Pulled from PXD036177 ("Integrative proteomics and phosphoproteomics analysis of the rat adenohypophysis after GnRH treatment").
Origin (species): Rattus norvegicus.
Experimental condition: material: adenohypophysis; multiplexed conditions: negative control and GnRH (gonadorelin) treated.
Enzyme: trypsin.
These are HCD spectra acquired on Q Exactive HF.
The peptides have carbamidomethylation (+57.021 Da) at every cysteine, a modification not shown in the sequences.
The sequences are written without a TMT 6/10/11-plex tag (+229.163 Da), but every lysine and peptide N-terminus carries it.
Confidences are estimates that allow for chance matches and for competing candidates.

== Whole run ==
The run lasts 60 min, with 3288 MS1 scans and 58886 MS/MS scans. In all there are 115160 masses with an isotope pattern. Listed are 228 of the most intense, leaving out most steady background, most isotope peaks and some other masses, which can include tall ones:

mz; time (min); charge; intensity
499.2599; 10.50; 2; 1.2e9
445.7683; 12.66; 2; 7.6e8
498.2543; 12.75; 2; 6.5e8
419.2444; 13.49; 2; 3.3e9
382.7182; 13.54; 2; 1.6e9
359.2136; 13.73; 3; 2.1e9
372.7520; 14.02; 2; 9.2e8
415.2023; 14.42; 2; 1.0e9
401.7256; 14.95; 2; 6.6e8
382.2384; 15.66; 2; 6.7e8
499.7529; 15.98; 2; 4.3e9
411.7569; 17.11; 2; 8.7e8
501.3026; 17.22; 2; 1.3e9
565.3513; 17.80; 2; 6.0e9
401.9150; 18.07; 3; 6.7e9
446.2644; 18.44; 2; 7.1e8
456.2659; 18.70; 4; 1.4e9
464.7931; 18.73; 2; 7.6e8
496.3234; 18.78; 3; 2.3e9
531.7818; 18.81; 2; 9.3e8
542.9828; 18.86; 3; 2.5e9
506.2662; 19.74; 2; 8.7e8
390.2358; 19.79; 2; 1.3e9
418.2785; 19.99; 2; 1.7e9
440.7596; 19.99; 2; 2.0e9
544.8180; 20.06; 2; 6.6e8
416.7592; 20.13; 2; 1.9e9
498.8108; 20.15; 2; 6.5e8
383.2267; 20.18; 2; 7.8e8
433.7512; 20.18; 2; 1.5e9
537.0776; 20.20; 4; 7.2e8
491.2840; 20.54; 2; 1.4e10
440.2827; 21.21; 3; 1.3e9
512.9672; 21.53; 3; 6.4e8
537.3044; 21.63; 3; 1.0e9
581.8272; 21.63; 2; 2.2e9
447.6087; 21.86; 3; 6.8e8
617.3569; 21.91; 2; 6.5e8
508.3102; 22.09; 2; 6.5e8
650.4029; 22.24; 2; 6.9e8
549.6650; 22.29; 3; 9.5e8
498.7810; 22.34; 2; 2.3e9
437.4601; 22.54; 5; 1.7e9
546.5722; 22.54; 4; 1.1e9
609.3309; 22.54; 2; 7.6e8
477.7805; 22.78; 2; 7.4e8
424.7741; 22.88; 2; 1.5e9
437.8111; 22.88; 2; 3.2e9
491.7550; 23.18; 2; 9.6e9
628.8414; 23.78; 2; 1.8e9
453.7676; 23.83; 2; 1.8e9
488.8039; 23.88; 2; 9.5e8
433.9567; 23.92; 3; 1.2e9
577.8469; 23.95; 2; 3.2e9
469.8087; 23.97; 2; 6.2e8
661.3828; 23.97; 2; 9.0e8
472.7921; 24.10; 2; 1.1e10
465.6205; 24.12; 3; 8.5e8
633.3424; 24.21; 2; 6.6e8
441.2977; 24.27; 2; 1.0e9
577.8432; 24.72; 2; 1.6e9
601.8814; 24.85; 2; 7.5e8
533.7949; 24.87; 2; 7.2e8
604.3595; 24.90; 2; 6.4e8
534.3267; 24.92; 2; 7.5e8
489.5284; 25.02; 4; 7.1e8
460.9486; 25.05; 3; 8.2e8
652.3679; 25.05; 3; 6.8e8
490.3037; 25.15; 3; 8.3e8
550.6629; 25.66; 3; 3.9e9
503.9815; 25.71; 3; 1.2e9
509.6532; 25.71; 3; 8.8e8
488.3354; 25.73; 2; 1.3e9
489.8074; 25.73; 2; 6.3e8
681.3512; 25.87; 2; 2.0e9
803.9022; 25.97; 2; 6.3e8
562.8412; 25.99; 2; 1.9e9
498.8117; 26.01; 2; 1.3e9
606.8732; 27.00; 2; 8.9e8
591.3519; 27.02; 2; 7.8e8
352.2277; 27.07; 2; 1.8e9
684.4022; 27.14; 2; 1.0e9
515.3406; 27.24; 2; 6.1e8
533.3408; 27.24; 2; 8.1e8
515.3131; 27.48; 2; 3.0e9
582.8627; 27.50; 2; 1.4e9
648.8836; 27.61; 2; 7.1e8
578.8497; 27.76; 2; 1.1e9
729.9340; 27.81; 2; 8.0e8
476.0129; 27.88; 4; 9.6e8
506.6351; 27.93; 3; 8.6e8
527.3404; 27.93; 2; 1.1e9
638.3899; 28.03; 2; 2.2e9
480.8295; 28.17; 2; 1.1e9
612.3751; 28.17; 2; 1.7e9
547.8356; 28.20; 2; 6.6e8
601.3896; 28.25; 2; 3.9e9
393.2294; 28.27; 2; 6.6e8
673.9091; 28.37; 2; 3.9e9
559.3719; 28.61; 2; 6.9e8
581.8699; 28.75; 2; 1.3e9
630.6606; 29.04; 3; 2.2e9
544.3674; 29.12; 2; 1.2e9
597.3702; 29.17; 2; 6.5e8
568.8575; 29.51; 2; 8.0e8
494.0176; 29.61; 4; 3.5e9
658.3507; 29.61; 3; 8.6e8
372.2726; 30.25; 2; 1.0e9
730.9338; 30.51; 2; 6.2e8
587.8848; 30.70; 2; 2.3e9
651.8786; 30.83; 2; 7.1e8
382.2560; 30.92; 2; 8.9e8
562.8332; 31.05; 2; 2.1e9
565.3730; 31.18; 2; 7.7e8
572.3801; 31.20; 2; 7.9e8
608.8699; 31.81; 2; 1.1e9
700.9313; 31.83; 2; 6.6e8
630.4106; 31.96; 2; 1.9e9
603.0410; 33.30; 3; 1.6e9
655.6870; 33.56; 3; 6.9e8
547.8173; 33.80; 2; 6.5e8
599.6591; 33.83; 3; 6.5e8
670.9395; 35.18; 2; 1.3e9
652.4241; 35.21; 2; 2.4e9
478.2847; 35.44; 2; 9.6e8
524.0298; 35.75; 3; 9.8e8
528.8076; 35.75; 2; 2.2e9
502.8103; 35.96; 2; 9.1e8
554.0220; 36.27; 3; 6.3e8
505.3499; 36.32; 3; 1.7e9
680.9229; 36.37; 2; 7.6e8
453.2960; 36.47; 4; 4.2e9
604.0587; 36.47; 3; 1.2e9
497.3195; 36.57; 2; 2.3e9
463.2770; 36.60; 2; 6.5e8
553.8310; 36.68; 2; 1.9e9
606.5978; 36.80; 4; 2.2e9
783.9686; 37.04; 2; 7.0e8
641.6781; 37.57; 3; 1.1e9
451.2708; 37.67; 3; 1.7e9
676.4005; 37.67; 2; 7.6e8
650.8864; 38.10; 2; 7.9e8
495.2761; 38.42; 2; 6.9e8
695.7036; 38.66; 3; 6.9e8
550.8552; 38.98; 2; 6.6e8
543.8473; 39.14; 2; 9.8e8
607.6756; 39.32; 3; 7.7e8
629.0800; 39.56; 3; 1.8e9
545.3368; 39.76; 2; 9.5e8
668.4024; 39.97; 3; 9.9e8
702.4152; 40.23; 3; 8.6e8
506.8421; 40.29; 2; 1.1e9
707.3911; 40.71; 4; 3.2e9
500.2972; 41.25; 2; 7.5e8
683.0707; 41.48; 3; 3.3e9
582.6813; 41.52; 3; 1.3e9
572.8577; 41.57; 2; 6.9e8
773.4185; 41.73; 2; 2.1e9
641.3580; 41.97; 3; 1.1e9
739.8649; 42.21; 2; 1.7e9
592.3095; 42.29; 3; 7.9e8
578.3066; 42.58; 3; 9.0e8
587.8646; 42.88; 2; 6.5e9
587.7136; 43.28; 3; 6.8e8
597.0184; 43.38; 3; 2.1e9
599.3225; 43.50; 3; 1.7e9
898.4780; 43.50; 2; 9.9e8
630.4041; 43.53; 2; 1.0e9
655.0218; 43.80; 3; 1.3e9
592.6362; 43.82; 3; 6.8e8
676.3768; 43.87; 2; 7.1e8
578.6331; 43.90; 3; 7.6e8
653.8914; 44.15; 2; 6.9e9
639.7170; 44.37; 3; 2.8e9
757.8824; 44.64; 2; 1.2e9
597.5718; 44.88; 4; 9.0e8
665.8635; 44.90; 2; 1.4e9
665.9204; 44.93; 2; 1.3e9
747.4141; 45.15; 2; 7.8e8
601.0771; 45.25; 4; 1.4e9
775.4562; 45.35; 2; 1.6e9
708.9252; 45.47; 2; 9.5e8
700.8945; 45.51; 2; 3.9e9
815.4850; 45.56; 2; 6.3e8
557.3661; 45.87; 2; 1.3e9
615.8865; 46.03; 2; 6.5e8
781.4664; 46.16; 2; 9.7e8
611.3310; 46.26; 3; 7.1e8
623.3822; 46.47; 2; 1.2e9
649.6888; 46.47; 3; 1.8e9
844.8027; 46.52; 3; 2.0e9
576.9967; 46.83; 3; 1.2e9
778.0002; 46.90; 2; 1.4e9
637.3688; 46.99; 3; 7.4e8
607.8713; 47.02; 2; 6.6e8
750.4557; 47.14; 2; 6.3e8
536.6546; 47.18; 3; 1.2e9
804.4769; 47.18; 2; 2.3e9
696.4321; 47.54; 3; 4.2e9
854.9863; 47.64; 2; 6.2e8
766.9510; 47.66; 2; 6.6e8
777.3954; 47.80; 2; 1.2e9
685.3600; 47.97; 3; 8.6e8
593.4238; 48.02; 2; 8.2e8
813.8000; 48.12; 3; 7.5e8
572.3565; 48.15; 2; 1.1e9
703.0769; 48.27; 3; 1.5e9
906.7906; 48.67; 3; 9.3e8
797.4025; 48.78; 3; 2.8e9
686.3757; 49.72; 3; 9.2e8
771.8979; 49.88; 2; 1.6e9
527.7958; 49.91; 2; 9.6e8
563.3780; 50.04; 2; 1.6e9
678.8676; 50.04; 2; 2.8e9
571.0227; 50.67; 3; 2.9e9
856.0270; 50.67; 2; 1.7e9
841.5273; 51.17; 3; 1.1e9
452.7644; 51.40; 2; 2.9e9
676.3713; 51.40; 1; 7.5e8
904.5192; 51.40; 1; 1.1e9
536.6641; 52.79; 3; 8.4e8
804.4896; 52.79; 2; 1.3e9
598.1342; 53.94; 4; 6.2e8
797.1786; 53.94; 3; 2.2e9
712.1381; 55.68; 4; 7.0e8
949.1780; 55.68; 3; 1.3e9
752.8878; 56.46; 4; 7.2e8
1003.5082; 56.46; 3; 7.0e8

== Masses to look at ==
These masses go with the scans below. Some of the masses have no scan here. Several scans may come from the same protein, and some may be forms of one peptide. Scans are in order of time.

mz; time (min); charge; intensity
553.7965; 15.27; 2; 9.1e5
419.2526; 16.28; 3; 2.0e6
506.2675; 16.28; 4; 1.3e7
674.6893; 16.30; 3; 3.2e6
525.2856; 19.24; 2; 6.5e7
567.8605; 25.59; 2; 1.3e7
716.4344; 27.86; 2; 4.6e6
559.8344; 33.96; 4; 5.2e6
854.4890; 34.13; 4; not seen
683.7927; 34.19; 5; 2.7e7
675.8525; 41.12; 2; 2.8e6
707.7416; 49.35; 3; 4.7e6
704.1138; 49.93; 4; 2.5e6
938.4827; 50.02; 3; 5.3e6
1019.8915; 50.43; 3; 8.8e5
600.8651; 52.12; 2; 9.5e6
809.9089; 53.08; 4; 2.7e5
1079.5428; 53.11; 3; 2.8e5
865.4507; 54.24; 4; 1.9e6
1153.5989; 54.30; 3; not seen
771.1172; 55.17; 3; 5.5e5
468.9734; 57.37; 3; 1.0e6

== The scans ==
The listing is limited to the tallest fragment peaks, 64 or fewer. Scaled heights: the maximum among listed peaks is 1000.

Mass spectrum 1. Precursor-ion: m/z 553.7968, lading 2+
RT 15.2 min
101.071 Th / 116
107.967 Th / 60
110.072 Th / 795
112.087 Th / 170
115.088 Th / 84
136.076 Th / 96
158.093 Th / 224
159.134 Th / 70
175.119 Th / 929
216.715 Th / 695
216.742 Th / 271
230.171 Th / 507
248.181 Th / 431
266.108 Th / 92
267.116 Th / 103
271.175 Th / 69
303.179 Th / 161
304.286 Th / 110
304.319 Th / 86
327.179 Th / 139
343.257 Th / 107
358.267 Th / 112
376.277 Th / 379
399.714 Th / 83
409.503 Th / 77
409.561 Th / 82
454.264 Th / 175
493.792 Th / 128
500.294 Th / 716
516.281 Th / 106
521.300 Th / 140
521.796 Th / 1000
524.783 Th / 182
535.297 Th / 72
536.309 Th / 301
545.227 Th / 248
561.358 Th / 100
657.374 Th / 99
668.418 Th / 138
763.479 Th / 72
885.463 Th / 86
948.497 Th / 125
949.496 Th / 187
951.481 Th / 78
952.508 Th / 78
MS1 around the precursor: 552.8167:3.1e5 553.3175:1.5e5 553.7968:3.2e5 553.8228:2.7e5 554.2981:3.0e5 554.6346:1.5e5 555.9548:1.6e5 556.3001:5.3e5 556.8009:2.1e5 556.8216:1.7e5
Proposed peptide: unassigned

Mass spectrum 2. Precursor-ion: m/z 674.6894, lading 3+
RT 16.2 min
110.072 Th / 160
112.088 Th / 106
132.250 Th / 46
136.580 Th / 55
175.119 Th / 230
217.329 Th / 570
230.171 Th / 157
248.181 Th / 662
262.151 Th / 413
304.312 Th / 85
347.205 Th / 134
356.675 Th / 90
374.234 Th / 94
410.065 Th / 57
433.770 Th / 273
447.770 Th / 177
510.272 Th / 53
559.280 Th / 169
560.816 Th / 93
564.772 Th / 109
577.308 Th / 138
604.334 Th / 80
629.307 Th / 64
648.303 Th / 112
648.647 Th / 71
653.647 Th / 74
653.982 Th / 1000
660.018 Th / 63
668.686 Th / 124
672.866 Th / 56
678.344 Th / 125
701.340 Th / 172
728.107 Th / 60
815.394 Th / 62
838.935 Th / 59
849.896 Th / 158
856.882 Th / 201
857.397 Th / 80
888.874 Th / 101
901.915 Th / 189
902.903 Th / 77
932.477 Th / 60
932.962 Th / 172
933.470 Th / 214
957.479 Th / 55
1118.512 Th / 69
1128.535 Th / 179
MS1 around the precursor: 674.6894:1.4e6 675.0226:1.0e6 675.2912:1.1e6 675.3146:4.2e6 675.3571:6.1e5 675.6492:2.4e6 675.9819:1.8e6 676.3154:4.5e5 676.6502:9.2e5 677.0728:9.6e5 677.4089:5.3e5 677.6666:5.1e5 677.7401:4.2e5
Proposed peptide: KCFPESHTTEATR
Match confidence: almost certain
From: Bleomycin hydrolase (Blmh, P70645)
Peak assignments: 110.072 [immonium H], 112.088 [immonium R-NH3], 175.119 [y1], 230.171 [whole tag], 347.205 [y3], 374.234 [b2²⁺], 447.770 [b3²⁺], 559.280 [y5-H2O], 560.816 [b5²⁺], 564.772 [y10²⁺], 604.334 [b6²⁺], 629.307 [y11-H2O²⁺], 668.686 [prec-H2O³⁺], 672.866 [b7²⁺], 678.344 [y6], 815.394 [y7], 1128.535 [y10]

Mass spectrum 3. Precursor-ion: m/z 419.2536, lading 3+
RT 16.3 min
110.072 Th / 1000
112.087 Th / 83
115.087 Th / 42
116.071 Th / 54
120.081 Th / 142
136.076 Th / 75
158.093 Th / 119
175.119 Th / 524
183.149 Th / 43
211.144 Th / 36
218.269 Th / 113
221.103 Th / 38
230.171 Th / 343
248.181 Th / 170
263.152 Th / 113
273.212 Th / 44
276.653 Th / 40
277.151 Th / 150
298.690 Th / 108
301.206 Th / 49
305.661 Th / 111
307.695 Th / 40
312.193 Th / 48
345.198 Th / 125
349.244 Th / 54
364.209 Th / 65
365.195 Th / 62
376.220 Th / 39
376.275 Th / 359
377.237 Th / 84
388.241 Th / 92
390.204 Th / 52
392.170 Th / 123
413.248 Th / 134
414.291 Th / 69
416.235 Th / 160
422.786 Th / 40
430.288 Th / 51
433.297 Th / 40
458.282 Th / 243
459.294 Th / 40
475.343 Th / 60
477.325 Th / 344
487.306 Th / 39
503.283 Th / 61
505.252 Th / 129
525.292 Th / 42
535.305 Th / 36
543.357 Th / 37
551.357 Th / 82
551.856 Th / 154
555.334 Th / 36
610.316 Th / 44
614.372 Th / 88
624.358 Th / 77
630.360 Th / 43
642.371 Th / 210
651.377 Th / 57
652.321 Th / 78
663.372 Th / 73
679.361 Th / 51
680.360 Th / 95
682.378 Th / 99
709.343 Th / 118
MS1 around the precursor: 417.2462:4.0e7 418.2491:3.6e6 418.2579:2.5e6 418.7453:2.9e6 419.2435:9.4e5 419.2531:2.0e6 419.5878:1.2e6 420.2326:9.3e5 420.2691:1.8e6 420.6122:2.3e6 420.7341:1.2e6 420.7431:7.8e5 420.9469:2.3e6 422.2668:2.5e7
Proposed peptide: DLPSHTK
Match confidence: almost certain
From: Spliceosome-associated protein CWC15 homolog (Cwc15, Q5BJP2)
Peak assignments: 110.072 [immonium H], 230.171 [whole tag], 298.690 [y3-H2O²⁺], 307.695 [y3²⁺], 345.198 [b1], 376.275 [y1], 413.248 [prec-H2O³⁺], 430.288 [a2], 458.282 [b2], 477.325 [y2], 555.334 [b3], 614.372 [a4], 624.358 [b4-H2O], 642.371 [b4]

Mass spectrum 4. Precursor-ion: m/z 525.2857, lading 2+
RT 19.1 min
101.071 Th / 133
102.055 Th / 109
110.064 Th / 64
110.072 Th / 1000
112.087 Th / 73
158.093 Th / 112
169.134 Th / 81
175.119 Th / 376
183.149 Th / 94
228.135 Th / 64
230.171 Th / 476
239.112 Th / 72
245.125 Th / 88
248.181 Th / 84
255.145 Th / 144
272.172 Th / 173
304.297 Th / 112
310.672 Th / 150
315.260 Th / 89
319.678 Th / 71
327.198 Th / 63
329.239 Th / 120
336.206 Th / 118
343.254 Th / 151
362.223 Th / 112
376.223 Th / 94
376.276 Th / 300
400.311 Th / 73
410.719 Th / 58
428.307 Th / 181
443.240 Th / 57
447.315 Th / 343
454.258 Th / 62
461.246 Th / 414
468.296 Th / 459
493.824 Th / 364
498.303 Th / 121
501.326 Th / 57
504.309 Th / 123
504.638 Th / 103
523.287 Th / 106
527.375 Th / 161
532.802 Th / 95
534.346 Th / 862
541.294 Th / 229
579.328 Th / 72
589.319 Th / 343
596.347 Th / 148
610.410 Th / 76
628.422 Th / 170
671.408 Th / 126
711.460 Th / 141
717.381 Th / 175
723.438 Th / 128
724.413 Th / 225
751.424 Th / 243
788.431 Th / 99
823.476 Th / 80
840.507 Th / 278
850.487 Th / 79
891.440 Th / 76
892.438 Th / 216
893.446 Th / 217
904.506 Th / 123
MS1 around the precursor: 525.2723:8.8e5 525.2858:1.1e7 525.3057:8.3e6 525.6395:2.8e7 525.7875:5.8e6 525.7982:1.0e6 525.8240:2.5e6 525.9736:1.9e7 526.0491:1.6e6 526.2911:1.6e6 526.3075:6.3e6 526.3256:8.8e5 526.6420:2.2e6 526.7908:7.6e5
Proposed peptide: LMDQASR
Match confidence: highly likely
From: N-alpha-acetyltransferase 11 (Naa11, Q4V8K3)
Peak assignments: 101.071 [immonium Q], 112.087 [immonium R-NH3], 158.093 [y1-NH3], 175.119 [y1], 230.171 [whole tag], 245.125 [y2-NH3], 315.260 [a1], 343.254 [b1], 443.240 [y4-H2O], 461.246 [y4], 589.319 [b3], 717.381 [b4]

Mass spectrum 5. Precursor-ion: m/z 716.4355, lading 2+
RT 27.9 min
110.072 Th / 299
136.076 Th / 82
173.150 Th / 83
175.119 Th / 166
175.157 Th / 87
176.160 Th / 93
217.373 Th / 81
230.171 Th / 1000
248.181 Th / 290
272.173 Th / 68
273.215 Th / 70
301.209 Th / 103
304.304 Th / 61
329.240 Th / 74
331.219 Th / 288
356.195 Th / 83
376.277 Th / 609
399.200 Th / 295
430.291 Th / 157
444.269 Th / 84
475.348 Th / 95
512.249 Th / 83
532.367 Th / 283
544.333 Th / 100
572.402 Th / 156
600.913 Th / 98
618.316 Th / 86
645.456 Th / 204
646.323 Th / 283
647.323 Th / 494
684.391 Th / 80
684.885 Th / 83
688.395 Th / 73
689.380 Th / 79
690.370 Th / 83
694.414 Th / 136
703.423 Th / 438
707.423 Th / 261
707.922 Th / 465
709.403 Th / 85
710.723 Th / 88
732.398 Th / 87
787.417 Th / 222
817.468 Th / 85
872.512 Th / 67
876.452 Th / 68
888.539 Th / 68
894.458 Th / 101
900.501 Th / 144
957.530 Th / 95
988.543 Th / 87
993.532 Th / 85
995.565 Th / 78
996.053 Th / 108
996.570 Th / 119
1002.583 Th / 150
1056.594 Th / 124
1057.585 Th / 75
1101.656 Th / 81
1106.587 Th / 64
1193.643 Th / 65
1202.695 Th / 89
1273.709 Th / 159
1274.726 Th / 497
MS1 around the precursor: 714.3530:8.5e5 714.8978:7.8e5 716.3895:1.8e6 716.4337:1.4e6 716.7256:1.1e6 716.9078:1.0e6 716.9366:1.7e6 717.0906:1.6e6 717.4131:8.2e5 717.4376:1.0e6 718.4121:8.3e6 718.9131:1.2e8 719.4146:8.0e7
Proposed peptide: TVNNEIGVK
Match confidence: almost certain
From: Cysteine desulfurase (Nfs1, Q99P39)
Peak assignments: 230.171 [whole tag], 331.219 [b1], 376.277 [y1], 430.291 [b2], 475.348 [y2], 532.367 [y3], 544.333 [b3], 645.456 [y4], 707.423 [prec-H2O²⁺], 707.922 [prec-NH3²⁺], 787.417 [b5], 872.512 [a6], 888.539 [y6], 900.501 [b6], 957.530 [b7], 1002.583 [y7], 1056.594 [b8], 1101.656 [y8]

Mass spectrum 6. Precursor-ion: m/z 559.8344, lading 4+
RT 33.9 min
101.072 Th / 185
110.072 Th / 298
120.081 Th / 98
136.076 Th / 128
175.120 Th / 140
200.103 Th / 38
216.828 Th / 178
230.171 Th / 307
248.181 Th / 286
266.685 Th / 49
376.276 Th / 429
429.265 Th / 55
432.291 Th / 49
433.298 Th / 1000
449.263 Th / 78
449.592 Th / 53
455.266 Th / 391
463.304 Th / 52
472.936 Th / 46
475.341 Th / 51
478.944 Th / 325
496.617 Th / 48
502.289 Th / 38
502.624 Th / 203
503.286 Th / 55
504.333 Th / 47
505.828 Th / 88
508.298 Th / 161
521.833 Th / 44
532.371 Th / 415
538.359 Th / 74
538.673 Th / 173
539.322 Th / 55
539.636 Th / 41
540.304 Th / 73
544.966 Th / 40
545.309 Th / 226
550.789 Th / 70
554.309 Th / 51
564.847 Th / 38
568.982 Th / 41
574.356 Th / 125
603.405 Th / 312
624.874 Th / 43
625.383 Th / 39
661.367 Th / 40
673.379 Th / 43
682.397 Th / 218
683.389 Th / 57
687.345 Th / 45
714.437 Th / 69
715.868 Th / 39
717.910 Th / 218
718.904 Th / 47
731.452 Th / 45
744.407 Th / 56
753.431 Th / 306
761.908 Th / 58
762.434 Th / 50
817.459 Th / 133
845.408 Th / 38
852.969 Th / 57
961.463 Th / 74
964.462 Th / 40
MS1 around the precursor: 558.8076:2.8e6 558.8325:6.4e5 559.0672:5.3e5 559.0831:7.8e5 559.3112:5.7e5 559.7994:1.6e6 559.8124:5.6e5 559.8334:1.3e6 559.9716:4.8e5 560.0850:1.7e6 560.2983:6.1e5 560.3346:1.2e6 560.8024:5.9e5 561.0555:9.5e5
Proposed peptide: KLYFHTDAAQAVGK
Match confidence: almost certain
From: Cysteine desulfurase (Nfs1, Q99P39)
Peak assignments: 101.072 [immonium Q], 110.072 [immonium H], 120.081 [immonium F], 136.076 [immonium Y], 200.103 [internal AQ], 230.171 [whole tag], 266.685 [y3²⁺], 376.276 [y1], 432.291 [b3²⁺], 433.298 [y2], 455.266 [b7³⁺], 478.944 [b8³⁺], 502.624 [b9³⁺], 505.828 [b4²⁺], 532.371 [y3], 545.309 [y9²⁺], 568.982 [b11³⁺], 574.356 [b5²⁺], 603.405 [y4], 624.874 [b6²⁺], 673.379 [b7-H2O²⁺], 682.397 [b7²⁺], 714.437 [y5-NH3], 717.910 [b8²⁺], 731.452 [y5], 753.431 [b9²⁺], 817.459 [b10²⁺], 852.969 [b11²⁺]

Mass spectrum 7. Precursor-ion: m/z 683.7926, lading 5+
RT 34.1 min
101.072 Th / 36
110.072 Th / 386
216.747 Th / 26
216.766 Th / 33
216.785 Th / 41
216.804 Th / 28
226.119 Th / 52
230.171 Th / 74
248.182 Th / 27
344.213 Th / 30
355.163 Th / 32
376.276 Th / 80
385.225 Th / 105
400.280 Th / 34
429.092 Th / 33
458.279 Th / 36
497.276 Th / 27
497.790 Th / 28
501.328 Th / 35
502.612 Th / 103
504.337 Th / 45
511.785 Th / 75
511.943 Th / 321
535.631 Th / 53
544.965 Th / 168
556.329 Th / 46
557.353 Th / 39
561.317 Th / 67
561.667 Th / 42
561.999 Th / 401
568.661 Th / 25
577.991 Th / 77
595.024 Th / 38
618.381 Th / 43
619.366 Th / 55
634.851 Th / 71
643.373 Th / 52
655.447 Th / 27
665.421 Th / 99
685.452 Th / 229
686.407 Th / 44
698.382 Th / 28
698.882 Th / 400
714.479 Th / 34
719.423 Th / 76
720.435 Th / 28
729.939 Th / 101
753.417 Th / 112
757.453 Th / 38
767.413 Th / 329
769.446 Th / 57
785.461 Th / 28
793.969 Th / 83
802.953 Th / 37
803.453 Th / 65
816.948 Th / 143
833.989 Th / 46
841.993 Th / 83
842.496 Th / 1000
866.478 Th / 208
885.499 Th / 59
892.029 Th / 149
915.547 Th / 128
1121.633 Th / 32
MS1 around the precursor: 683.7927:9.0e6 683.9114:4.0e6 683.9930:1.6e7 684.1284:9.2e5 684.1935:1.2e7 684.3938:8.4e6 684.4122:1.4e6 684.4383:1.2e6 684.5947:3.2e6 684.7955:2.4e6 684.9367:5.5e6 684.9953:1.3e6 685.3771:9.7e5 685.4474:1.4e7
Proposed peptide: ATVQGAQHVFQHVVPQEGKPVTNQK
Match confidence: almost certain
From: Bleomycin hydrolase (Blmh, P70645)
Peak assignments: 101.072 [immonium Q], 110.072 [immonium H], 226.119 [internal PQ], 230.171 [whole tag], 355.163 [internal PQE], 376.276 [y1], 458.279 [y6²⁺], 501.328 [b3], 504.337 [y2], 511.785 [b8²⁺], 511.943 [b12³⁺], 544.965 [b13³⁺], 561.317 [b9²⁺], 561.999 [y11³⁺], 577.991 [b14³⁺], 595.024 [y12³⁺], 618.381 [y3], 634.851 [b10²⁺], 665.421 [y8²⁺], 686.407 [b5], 698.882 [b11²⁺], 719.423 [y4], 729.939 [y9²⁺], 757.453 [b6], 767.413 [b12²⁺], 769.446 [internal PQEGK], 785.461 [y10-NH3²⁺], 793.969 [y10²⁺], 816.948 [b13²⁺], 833.989 [y11-NH3²⁺], 842.496 [y11²⁺], 866.478 [b14²⁺], 885.499 [b7], 892.029 [y12²⁺], 915.547 [y6], 1121.633 [b9]

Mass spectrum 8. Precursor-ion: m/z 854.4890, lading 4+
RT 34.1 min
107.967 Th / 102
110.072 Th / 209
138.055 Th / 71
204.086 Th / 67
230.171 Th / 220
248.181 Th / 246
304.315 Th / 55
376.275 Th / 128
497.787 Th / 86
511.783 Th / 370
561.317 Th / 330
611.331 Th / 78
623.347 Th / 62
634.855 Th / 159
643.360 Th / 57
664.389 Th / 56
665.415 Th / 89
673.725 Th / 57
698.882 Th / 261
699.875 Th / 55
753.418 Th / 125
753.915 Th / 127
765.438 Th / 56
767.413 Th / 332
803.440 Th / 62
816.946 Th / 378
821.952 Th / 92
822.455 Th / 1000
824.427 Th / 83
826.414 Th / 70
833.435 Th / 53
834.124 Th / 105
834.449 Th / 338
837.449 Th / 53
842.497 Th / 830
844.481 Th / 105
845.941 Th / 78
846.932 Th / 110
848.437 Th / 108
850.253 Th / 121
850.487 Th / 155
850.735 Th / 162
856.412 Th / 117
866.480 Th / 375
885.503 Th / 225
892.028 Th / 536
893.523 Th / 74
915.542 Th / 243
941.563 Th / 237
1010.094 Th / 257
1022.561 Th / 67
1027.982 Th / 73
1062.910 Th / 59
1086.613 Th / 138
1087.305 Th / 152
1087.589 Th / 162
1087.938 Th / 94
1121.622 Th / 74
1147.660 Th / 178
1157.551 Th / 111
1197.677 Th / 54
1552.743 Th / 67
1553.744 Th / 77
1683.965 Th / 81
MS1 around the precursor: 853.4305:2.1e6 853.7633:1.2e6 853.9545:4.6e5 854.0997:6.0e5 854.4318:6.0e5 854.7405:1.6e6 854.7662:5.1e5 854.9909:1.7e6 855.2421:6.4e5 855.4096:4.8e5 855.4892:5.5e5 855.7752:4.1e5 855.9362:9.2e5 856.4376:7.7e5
The same neutral mass as scan 7, in a different charge state and at about the same time. The peaks in common include scan 7's b12²⁺, b13²⁺, b14²⁺, y1, y6, y8²⁺, y11²⁺ and y12²⁺.
Proposed peptide: ATVQGAQHVFQHVVPQEGKPVTNQK
Match confidence: highly likely
From: Bleomycin hydrolase (Blmh, P70645)
Peak assignments: 110.072 [immonium H], 230.171 [whole tag], 376.275 [y1], 511.783 [b8²⁺], 561.317 [b9²⁺], 634.855 [b10²⁺], 665.415 [y8²⁺], 673.725 [y14³⁺], 698.882 [b11²⁺], 765.438 [y16³⁺], 767.413 [b12²⁺], 816.946 [b13²⁺], 834.124 [b19³⁺], 842.497 [y11²⁺], 866.480 [b14²⁺], 885.503 [b7], 892.028 [y12²⁺], 915.542 [y6], 941.563 [y13²⁺], 1010.094 [y14²⁺], 1022.561 [b8], 1121.622 [b9], 1147.660 [y16²⁺], 1683.965 [y11]

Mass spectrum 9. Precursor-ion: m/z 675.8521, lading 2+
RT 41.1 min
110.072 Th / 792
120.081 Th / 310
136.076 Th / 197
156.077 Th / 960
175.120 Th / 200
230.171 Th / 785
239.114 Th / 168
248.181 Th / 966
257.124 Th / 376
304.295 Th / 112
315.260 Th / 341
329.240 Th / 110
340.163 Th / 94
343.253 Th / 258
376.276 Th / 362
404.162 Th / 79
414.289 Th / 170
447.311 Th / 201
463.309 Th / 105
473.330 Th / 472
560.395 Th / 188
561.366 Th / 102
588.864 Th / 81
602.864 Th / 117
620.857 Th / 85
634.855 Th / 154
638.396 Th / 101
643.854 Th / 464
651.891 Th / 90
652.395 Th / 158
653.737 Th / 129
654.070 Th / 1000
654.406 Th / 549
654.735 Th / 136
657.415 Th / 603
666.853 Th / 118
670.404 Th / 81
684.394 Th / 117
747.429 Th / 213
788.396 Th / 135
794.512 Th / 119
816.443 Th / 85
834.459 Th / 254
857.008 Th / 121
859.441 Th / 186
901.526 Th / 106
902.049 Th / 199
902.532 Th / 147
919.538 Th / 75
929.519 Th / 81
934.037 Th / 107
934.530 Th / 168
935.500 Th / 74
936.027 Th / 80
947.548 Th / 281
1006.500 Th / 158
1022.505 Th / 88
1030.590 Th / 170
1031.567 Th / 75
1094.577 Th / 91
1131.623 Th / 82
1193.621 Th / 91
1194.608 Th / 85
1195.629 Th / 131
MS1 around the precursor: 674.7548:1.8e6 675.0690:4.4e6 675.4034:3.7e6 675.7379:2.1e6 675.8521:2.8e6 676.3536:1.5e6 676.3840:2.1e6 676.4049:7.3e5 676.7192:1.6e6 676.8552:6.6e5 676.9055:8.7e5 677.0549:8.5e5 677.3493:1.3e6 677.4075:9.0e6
Proposed peptide: LAFGESLM(ox)TH
Match confidence: almost certain
From: Bleomycin hydrolase (Blmh, P70645)
Peak assignments: 110.072 [immonium H], 120.081 [immonium F], 156.077 [y1], 230.171 [whole tag], 239.114 [y2-H2O], 257.124 [y2], 315.260 [a1], 340.163 [y3-CH4SO], 343.253 [b1], 404.162 [y3], 414.289 [b2], 561.366 [b3], 643.854 [prec-CH4SO²⁺], 666.853 [prec-H2O²⁺], 747.429 [b5], 816.443 [b6-H2O], 834.459 [b6], 929.519 [b7-H2O], 947.548 [b7], 1094.577 [b8], 1131.623 [b9-CH4SO], 1195.629 [b9]

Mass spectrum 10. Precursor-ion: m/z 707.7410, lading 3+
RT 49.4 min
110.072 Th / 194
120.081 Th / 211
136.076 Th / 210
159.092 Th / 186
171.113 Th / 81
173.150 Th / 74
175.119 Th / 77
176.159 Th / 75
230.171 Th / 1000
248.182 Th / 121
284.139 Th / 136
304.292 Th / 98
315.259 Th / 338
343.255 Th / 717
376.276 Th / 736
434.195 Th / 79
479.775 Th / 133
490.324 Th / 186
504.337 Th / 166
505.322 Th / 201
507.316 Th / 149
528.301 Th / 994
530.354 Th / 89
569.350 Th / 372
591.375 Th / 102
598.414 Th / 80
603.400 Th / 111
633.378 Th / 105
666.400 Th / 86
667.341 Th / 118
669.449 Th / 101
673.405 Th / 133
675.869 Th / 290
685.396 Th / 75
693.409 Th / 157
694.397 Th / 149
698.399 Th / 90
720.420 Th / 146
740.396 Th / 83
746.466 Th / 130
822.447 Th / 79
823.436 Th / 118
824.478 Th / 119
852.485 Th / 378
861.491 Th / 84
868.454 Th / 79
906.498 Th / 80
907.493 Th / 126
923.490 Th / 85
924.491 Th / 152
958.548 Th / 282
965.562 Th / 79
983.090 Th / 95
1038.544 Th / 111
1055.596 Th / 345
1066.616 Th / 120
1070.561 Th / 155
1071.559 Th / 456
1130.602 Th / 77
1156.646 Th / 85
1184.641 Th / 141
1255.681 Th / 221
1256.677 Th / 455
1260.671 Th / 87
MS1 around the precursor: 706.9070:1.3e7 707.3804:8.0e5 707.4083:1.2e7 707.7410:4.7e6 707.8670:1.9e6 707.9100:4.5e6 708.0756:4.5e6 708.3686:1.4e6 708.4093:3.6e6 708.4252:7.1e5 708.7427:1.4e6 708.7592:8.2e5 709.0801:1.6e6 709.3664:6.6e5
Proposed peptide: IPEPWITPPDLQEK
Match confidence: almost certain
From: RING-type E3 ubiquitin transferase (Trim27, A0A0G2K8V4)
Peak assignments: 159.092 [immonium W], 230.171 [whole tag], 284.139 [internal PW], 315.259 [a1], 343.255 [b1], 376.276 [y1], 479.775 [y6²⁺], 505.322 [y2], 528.301 [y7²⁺], 569.350 [b3], 633.378 [y3], 666.400 [b4], 746.466 [y4], 852.485 [b5], 861.491 [y5], 958.548 [y6], 965.562 [b6], 1055.596 [y7], 1066.616 [b7], 1156.646 [y8]
Probably mixed in: IFTEWMK [z=2] - 490.324 [b2], 507.316 [y2], 591.375 [b3], 720.420 [b4], 906.498 [b5], 923.490 [y5], 1070.561 [y6]

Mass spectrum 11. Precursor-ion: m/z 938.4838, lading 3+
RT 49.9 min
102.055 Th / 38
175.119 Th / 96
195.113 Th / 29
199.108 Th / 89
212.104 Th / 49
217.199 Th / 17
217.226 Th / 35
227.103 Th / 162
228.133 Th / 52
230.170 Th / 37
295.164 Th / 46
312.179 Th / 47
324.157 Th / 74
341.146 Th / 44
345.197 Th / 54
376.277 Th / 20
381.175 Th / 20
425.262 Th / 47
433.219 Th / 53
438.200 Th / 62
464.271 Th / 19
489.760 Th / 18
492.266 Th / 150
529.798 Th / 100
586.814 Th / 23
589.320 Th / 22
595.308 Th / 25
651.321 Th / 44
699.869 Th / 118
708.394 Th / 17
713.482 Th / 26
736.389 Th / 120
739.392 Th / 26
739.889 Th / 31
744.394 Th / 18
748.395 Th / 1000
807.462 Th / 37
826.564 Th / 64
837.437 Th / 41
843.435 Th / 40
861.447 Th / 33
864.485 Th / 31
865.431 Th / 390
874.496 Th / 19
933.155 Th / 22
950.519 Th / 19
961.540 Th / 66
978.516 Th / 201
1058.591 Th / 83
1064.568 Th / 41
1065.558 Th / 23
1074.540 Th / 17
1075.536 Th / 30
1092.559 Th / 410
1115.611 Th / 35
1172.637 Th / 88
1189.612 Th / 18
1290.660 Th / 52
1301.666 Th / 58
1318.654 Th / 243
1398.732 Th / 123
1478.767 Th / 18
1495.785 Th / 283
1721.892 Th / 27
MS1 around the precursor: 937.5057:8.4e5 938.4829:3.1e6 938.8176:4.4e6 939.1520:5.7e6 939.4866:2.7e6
Proposed peptide: DFPFELNPEPPEGGPPGPWVLHR
Match confidence: almost certain
From: N-terminal kinase-like protein (Scyl1, Q5M9F8)
Peak assignments: 102.055 [immonium E], 175.119 [y1], 195.113 [internal PP], 199.108 [internal PE-CO], 212.104 [internal NP], 227.103 [internal PE], 228.133 [internal LN], 230.170 [whole tag], 312.179 [y2], 324.157 [internal PEP], 341.146 [internal NPE], 345.197 [b1], 381.175 [internal PPEG], 425.262 [y3], 438.200 [internal NPEP], 464.271 [a2], 492.266 [b2], 529.798 [y9²⁺], 589.320 [b3], 699.869 [y13²⁺], 708.394 [a4], 736.389 [b4], 739.392 [y14-H2O²⁺], 739.889 [y14-NH3²⁺], 748.395 [y14²⁺], 807.462 [y6], 837.437 [a5], 861.447 [y16²⁺], 864.485 [y7], 865.431 [b5], 950.519 [a6], 961.540 [y8], 978.516 [b6], 1058.591 [y9], 1064.568 [a7], 1074.540 [b7-H2O], 1075.536 [b7-NH3], 1092.559 [b7], 1115.611 [y10], 1172.637 [y11], 1189.612 [b8], 1290.660 [a9], 1318.654 [b9], 1398.732 [y13], 1478.767 [y14-NH3], 1495.785 [y14], 1721.892 [y16]

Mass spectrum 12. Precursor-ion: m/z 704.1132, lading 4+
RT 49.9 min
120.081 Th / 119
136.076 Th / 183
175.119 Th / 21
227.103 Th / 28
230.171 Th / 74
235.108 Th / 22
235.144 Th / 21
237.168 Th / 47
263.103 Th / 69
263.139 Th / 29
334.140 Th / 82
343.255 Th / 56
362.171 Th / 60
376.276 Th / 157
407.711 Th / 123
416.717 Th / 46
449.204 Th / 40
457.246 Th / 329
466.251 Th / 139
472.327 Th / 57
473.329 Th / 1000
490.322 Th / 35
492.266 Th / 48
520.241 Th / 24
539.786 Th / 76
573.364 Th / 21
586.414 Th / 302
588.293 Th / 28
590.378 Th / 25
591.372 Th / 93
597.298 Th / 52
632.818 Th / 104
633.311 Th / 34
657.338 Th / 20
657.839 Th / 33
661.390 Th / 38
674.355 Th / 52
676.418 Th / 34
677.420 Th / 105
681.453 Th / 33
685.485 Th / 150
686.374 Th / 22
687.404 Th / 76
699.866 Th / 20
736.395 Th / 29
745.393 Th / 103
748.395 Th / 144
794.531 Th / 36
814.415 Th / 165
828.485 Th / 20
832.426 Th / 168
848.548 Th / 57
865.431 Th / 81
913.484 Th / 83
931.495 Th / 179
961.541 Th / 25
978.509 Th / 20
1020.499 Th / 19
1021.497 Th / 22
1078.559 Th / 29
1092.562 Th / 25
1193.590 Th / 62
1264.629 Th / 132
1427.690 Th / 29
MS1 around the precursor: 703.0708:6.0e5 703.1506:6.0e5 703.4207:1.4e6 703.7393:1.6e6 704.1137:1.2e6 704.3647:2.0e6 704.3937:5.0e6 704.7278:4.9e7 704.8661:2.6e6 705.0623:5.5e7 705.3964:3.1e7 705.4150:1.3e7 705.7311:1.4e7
Same neutral mass as scan 11, in a different charge state and at about the same time. Shared peaks include that scan's b4, b5, b6, b7, y1, y8, y13²⁺ and y14²⁺.
Proposed peptide: DFPFELNPEPPEGGPPGPWVLHR
Match confidence: highly likely
From: N-terminal kinase-like protein (Scyl1, Q5M9F8)
Peak assignments: 120.081 [immonium F], 175.119 [y1], 230.171 [whole tag], 492.266 [b2], 699.866 [y13²⁺], 736.395 [b4], 748.395 [y14²⁺], 865.431 [b5], 961.541 [y8], 978.509 [b6], 1092.562 [b7]

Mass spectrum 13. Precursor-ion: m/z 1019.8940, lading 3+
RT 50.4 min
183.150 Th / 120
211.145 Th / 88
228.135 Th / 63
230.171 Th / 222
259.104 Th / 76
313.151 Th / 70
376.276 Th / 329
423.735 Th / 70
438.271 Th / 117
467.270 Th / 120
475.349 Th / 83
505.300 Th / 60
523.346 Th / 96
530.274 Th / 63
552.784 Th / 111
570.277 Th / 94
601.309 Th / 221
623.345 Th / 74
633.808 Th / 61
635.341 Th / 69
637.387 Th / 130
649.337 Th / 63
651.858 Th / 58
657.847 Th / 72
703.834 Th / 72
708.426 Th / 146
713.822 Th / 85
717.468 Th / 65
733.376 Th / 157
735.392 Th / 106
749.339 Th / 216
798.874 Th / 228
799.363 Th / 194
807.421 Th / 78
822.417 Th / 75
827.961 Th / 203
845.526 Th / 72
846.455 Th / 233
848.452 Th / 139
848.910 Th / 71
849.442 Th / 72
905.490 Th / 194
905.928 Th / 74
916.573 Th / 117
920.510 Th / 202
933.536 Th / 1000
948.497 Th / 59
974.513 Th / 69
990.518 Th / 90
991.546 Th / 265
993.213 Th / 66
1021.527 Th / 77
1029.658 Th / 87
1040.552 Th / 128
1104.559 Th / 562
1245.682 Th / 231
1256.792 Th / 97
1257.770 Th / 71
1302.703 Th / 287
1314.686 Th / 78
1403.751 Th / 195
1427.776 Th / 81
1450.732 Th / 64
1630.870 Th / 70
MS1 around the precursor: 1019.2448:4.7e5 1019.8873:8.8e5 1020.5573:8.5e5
Proposed peptide: M(ox)ENILSGNPLLNLTGPSQPQANFK
Match confidence: almost certain
From: Spliceosome-associated protein CWC15 homolog (Cwc15, Q5BJP2)
Peak assignments: 183.150 [internal PL-CO], 211.145 [internal PL], 228.135 [internal NI], 230.171 [whole tag], 259.104 [internal SGN], 313.151 [internal PSQ], 376.276 [y1], 438.271 [internal NPLL], 467.270 [y6²⁺], 523.346 [y2], 623.345 [y9²⁺], 637.387 [y3], 651.858 [y10²⁺], 708.426 [y4], 733.376 [b4], 846.455 [b5], 920.510 [y15-NH3²⁺], 933.536 [y6], 990.518 [b7], 1104.559 [b8], 1245.682 [y9], 1302.703 [y10], 1314.686 [b10], 1403.751 [y11], 1427.776 [b11], 1630.870 [y13]

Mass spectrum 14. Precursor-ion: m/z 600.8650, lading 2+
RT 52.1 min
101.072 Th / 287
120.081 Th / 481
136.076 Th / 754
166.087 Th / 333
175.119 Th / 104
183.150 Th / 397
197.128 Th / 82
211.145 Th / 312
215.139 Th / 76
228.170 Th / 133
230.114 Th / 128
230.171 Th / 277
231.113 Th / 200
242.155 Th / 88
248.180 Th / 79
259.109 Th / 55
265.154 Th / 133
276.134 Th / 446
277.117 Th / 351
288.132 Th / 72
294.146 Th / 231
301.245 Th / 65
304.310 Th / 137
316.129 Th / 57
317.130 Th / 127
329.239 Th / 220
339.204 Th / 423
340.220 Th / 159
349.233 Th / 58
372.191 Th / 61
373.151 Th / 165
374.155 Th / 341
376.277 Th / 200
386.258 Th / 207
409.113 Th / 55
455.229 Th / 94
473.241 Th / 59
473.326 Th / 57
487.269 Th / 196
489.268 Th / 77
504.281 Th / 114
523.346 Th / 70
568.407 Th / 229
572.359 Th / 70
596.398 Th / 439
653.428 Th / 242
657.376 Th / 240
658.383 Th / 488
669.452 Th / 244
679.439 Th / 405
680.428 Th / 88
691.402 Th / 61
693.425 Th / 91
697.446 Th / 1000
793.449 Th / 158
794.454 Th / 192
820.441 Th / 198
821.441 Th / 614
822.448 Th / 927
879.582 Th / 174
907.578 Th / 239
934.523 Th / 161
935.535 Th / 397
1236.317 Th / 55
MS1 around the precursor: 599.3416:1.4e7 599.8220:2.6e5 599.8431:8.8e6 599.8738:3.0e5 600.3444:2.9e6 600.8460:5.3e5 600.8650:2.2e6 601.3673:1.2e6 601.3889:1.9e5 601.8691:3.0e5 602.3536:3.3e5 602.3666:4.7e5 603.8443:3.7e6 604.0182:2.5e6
Proposed peptide: VGPITPLQF
Match confidence: almost certain
From: Bleomycin hydrolase (Blmh, P70645)
Peak assignments: 101.072 [immonium Q], 120.081 [immonium F], 166.087 [y1], 230.171 [whole tag], 276.134 [y2-H2O], 277.117 [y2-NH3], 294.146 [y2], 301.245 [a1], 329.239 [b1], 339.204 [internal PLQ], 386.258 [b2], 504.281 [y4], 568.407 [a4], 596.398 [b4], 669.452 [a5], 679.439 [b5-H2O], 697.446 [b5], 879.582 [a7], 907.578 [b7]

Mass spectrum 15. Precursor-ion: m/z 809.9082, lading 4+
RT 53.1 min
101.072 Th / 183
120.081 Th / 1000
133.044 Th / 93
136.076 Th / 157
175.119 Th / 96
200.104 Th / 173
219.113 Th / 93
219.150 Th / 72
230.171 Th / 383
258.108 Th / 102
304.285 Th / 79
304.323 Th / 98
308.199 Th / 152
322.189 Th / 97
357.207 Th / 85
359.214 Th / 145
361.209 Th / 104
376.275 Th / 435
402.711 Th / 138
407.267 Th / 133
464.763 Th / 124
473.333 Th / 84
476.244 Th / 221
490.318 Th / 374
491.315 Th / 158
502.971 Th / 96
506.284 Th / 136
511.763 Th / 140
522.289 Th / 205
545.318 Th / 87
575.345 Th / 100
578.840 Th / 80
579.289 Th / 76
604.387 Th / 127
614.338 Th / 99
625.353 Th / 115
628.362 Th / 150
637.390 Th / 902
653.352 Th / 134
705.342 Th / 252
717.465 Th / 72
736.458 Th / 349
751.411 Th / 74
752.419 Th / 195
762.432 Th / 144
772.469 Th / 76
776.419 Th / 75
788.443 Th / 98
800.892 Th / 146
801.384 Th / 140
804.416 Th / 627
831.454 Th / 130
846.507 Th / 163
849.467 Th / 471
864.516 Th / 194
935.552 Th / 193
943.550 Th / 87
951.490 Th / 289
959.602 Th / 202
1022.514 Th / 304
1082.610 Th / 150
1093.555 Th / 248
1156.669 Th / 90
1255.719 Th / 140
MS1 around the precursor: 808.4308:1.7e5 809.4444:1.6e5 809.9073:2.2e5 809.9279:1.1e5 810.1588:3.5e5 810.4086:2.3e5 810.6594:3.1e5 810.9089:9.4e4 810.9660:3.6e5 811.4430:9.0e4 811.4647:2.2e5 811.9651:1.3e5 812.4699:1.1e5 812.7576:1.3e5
Proposed peptide: TDVCVFAAQEDLETM(ox)QAFAQVFNK
Match confidence: almost certain
From: eIF5-mimic protein 2 (Bzw1, Q6P7P5)
Peak assignments: 101.072 [immonium Q], 120.081 [immonium F], 133.044 [immonium C(cam)], 200.104 [internal AQ], 219.113 [internal FA], 230.171 [whole tag], 258.108 [internal QE], 376.275 [y1], 490.318 [y2], 545.318 [b3], 637.390 [y3], 705.342 [b4], 736.458 [y4], 776.419 [a5], 804.416 [b5], 864.516 [y5], 935.552 [y6], 951.490 [b6], 1022.514 [b7], 1082.610 [y7], 1093.555 [b8]

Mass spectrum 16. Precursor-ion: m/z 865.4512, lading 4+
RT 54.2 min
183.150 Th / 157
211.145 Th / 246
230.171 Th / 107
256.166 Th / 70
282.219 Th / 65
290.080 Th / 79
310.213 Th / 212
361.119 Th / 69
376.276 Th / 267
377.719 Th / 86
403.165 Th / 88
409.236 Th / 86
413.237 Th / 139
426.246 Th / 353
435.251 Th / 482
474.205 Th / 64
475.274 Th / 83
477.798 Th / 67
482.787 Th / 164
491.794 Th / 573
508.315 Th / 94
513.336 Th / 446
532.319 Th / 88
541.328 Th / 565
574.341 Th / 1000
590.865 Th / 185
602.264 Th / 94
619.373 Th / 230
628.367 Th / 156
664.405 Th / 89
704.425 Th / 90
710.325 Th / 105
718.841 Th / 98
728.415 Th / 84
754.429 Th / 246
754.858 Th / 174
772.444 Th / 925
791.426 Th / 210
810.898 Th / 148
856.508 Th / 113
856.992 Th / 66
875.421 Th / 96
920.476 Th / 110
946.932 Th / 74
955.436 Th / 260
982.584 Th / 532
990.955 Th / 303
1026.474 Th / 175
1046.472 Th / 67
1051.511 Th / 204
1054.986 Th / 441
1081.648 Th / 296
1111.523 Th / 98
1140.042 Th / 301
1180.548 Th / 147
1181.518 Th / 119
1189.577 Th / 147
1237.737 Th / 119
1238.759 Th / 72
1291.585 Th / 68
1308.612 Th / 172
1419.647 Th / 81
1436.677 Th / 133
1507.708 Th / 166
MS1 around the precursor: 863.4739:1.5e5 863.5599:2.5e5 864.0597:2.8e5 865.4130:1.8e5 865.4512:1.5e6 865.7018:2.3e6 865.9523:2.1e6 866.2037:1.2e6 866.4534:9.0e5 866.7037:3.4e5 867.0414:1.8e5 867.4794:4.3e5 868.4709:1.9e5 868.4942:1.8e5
Proposed peptide: SGTVPTPLVVGLGAACELAQQEMEYDHK
Match confidence: almost certain
From: Cysteine desulfurase (Nfs1, Q99P39)
Peak assignments: 183.150 [internal PL-CO], 211.145 [internal PL], 230.171 [whole tag], 256.166 [internal VVG], 290.080 [internal CE], 310.213 [internal PLV], 361.119 [internal ACE], 376.276 [y1], 403.165 [internal CEL], 474.205 [internal ACEL], 475.274 [b3], 508.315 [internal PTPLV], 513.336 [y2], 574.341 [b4], 628.367 [y3], 710.325 [y9-NH3²⁺], 718.841 [y9²⁺], 754.429 [b6-H2O], 772.444 [b6], 791.426 [y4], 810.898 [y11²⁺], 875.421 [y12²⁺], 920.476 [y5], 946.932 [y13-NH3²⁺], 955.436 [y13²⁺], 982.584 [b8], 990.955 [y14²⁺], 1026.474 [y15²⁺], 1046.472 [y16-NH3²⁺], 1051.511 [y6], 1054.986 [y16²⁺], 1081.648 [b9], 1111.523 [y17²⁺], 1140.042 [y18²⁺], 1180.548 [y7], 1189.577 [y19²⁺], 1237.737 [b11], 1291.585 [y8-NH3], 1308.612 [y8], 1419.647 [y9-NH3], 1436.677 [y9], 1507.708 [y10]

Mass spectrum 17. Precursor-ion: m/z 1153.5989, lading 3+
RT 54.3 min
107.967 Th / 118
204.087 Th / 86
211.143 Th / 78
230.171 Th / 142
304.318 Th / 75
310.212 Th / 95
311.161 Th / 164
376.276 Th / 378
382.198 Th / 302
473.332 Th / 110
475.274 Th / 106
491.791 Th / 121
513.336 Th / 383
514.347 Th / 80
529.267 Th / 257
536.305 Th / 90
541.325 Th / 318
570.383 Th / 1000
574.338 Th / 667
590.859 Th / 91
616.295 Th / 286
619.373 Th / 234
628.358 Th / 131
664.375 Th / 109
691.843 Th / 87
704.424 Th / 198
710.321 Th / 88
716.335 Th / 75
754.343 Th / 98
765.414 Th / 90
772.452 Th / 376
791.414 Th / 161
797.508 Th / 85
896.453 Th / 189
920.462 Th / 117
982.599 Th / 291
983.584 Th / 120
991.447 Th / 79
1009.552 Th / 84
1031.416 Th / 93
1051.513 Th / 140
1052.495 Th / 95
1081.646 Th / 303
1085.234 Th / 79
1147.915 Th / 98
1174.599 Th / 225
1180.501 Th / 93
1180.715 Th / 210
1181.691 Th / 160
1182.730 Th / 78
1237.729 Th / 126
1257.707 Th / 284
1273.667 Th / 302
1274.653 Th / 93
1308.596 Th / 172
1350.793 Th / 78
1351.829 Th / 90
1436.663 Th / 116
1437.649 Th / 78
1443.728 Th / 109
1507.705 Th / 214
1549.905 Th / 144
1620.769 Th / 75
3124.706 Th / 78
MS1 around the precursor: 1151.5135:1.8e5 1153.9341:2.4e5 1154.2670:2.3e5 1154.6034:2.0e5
The same neutral mass as scan 16, at another charge and at about the same time. The peaks in common include that scan's y2, y3, y4, y5, y6, y8, y9 and y10.
Proposed peptide: SGTVPTPLVVGLGAACELAQQEMEYDHK
Match confidence: almost certain
From: Cysteine desulfurase (Nfs1, Q99P39)
Peak assignments: 230.171 [whole tag], 310.212 [internal PLV], 376.276 [y1], 475.274 [b3], 513.336 [y2], 574.338 [b4], 628.358 [y3], 710.321 [y9-NH3²⁺], 754.343 [y10²⁺], 772.452 [b6], 791.414 [y4], 920.462 [y5], 1051.513 [y6], 1081.646 [b9], 1147.915 [prec-NH3³⁺], 1180.715 [b10], 1237.729 [b11], 1308.596 [y8], 1350.793 [b12], 1436.663 [y9], 1507.705 [y10], 1549.905 [b15], 1620.769 [y11]

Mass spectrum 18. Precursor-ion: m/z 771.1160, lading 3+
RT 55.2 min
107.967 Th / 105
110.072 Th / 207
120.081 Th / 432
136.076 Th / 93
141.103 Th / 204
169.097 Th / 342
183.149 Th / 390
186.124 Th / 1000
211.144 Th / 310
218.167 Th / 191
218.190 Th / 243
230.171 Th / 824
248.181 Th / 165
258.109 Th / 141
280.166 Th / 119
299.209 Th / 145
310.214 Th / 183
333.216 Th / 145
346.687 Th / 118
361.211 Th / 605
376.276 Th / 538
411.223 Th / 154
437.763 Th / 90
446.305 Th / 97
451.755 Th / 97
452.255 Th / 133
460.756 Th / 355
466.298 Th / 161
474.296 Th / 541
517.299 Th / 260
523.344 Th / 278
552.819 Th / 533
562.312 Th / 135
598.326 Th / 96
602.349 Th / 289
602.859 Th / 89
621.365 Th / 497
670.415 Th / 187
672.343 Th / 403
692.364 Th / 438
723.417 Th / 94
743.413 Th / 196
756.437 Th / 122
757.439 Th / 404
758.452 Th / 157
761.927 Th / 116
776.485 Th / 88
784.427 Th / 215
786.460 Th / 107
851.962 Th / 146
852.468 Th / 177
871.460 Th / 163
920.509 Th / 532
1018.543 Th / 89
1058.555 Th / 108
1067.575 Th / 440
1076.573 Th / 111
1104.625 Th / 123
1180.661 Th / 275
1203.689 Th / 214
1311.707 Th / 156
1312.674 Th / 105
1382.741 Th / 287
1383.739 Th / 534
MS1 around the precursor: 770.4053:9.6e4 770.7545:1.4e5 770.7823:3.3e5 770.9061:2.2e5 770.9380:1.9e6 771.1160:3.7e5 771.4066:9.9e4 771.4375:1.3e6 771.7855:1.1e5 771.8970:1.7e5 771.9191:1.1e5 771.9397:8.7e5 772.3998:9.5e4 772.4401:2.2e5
Proposed peptide: HVPEEVLAVLEQEPIVLPA
Match confidence: about even
From: Bleomycin hydrolase (Blmh, P70645), if the peptide is right
Peak assignments: 110.072 [immonium H], 169.097 [y2-H2O], 230.171 [whole tag], 411.223 [b5²⁺], 451.755 [b6-H2O²⁺], 460.756 [b6²⁺], 466.298 [b2], 517.299 [b7²⁺], 552.819 [b8²⁺], 602.349 [b9²⁺], 723.417 [b11²⁺], 851.962 [b13²⁺], 852.468 [b13²⁺ M+1], 920.509 [b6], 1104.625 [b8], 1203.689 [b9]

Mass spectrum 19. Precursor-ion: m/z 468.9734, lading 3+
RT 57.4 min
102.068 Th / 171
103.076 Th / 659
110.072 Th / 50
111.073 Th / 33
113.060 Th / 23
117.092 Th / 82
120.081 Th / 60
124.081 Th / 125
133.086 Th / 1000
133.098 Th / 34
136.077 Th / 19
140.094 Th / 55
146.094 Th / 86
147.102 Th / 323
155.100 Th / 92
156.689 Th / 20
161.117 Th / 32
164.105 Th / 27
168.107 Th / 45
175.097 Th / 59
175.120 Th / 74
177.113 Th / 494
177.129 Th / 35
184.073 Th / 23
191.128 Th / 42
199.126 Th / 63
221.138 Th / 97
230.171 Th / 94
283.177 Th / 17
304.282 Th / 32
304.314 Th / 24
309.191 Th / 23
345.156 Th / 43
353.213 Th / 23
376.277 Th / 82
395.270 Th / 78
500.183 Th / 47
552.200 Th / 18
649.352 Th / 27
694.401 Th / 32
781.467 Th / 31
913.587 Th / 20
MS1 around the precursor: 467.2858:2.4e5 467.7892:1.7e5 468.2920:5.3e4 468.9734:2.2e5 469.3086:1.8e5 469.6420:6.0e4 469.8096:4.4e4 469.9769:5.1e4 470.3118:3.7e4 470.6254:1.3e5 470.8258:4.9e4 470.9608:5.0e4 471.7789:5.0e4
Proposed peptide: no peptide assigned

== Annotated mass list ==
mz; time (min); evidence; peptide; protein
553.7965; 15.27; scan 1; unlabelled; -
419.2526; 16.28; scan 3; DLPSHTK; Cwc15
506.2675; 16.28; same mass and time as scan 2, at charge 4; KCFPESHTTEATR; Blmh
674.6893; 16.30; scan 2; KCFPESHTTEATR; Blmh
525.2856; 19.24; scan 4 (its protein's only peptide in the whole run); LMDQASR; Naa11 (rests on one peptide)
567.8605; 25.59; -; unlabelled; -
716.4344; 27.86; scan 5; TVNNEIGVK; Nfs1
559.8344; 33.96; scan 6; KLYFHTDAAQAVGK; Nfs1
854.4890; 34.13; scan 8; ATVQGAQHVFQHVVPQEGKPVTNQK; Blmh
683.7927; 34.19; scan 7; ATVQGAQHVFQHVVPQEGKPVTNQK; Blmh
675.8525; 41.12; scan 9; LAFGESLM(ox)TH; Blmh
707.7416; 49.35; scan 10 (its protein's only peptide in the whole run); IPEPWITPPDLQEK; Trim27 (rests on one peptide)
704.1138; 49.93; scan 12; DFPFELNPEPPEGGPPGPWVLHR; Scyl1
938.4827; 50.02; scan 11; DFPFELNPEPPEGGPPGPWVLHR; Scyl1
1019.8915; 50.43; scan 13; M(ox)ENILSGNPLLNLTGPSQPQANFK; Cwc15
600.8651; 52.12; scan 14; VGPITPLQF; Blmh
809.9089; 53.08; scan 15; TDVCVFAAQEDLETM(ox)QAFAQVFNK; Bzw1
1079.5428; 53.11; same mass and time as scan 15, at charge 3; TDVCVFAAQEDLETM(ox)QAFAQVFNK; Bzw1
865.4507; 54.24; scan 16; SGTVPTPLVVGLGAACELAQQEMEYDHK; Nfs1
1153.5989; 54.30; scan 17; SGTVPTPLVVGLGAACELAQQEMEYDHK; Nfs1
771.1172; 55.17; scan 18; HVPEEVLAVLEQEPIVLPA (uncertain); Blmh, if the peptide is right
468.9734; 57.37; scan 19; unlabelled; -

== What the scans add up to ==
- Scans 2, 7, 8, 9 and 14: 4 peptides of Bleomycin hydrolase (Blmh, P70645). These scans cover residues 44-68, 163-175, 245-253 and 363-372 of its 454 residues. Scan 18 may belong here too.
- Scans 3 and 13: 2 peptides of Spliceosome-associated protein CWC15 homolog (Cwc15, Q5BJP2). These scans cover residues 34-40 and 160-183 of its 229 residues.
- Scans 5, 6, 16 and 17: 3 peptides of Cysteine desulfurase (Nfs1, Q99P39). These scans cover residues 198-206, 220-233 and 287-314 of its 451 residues.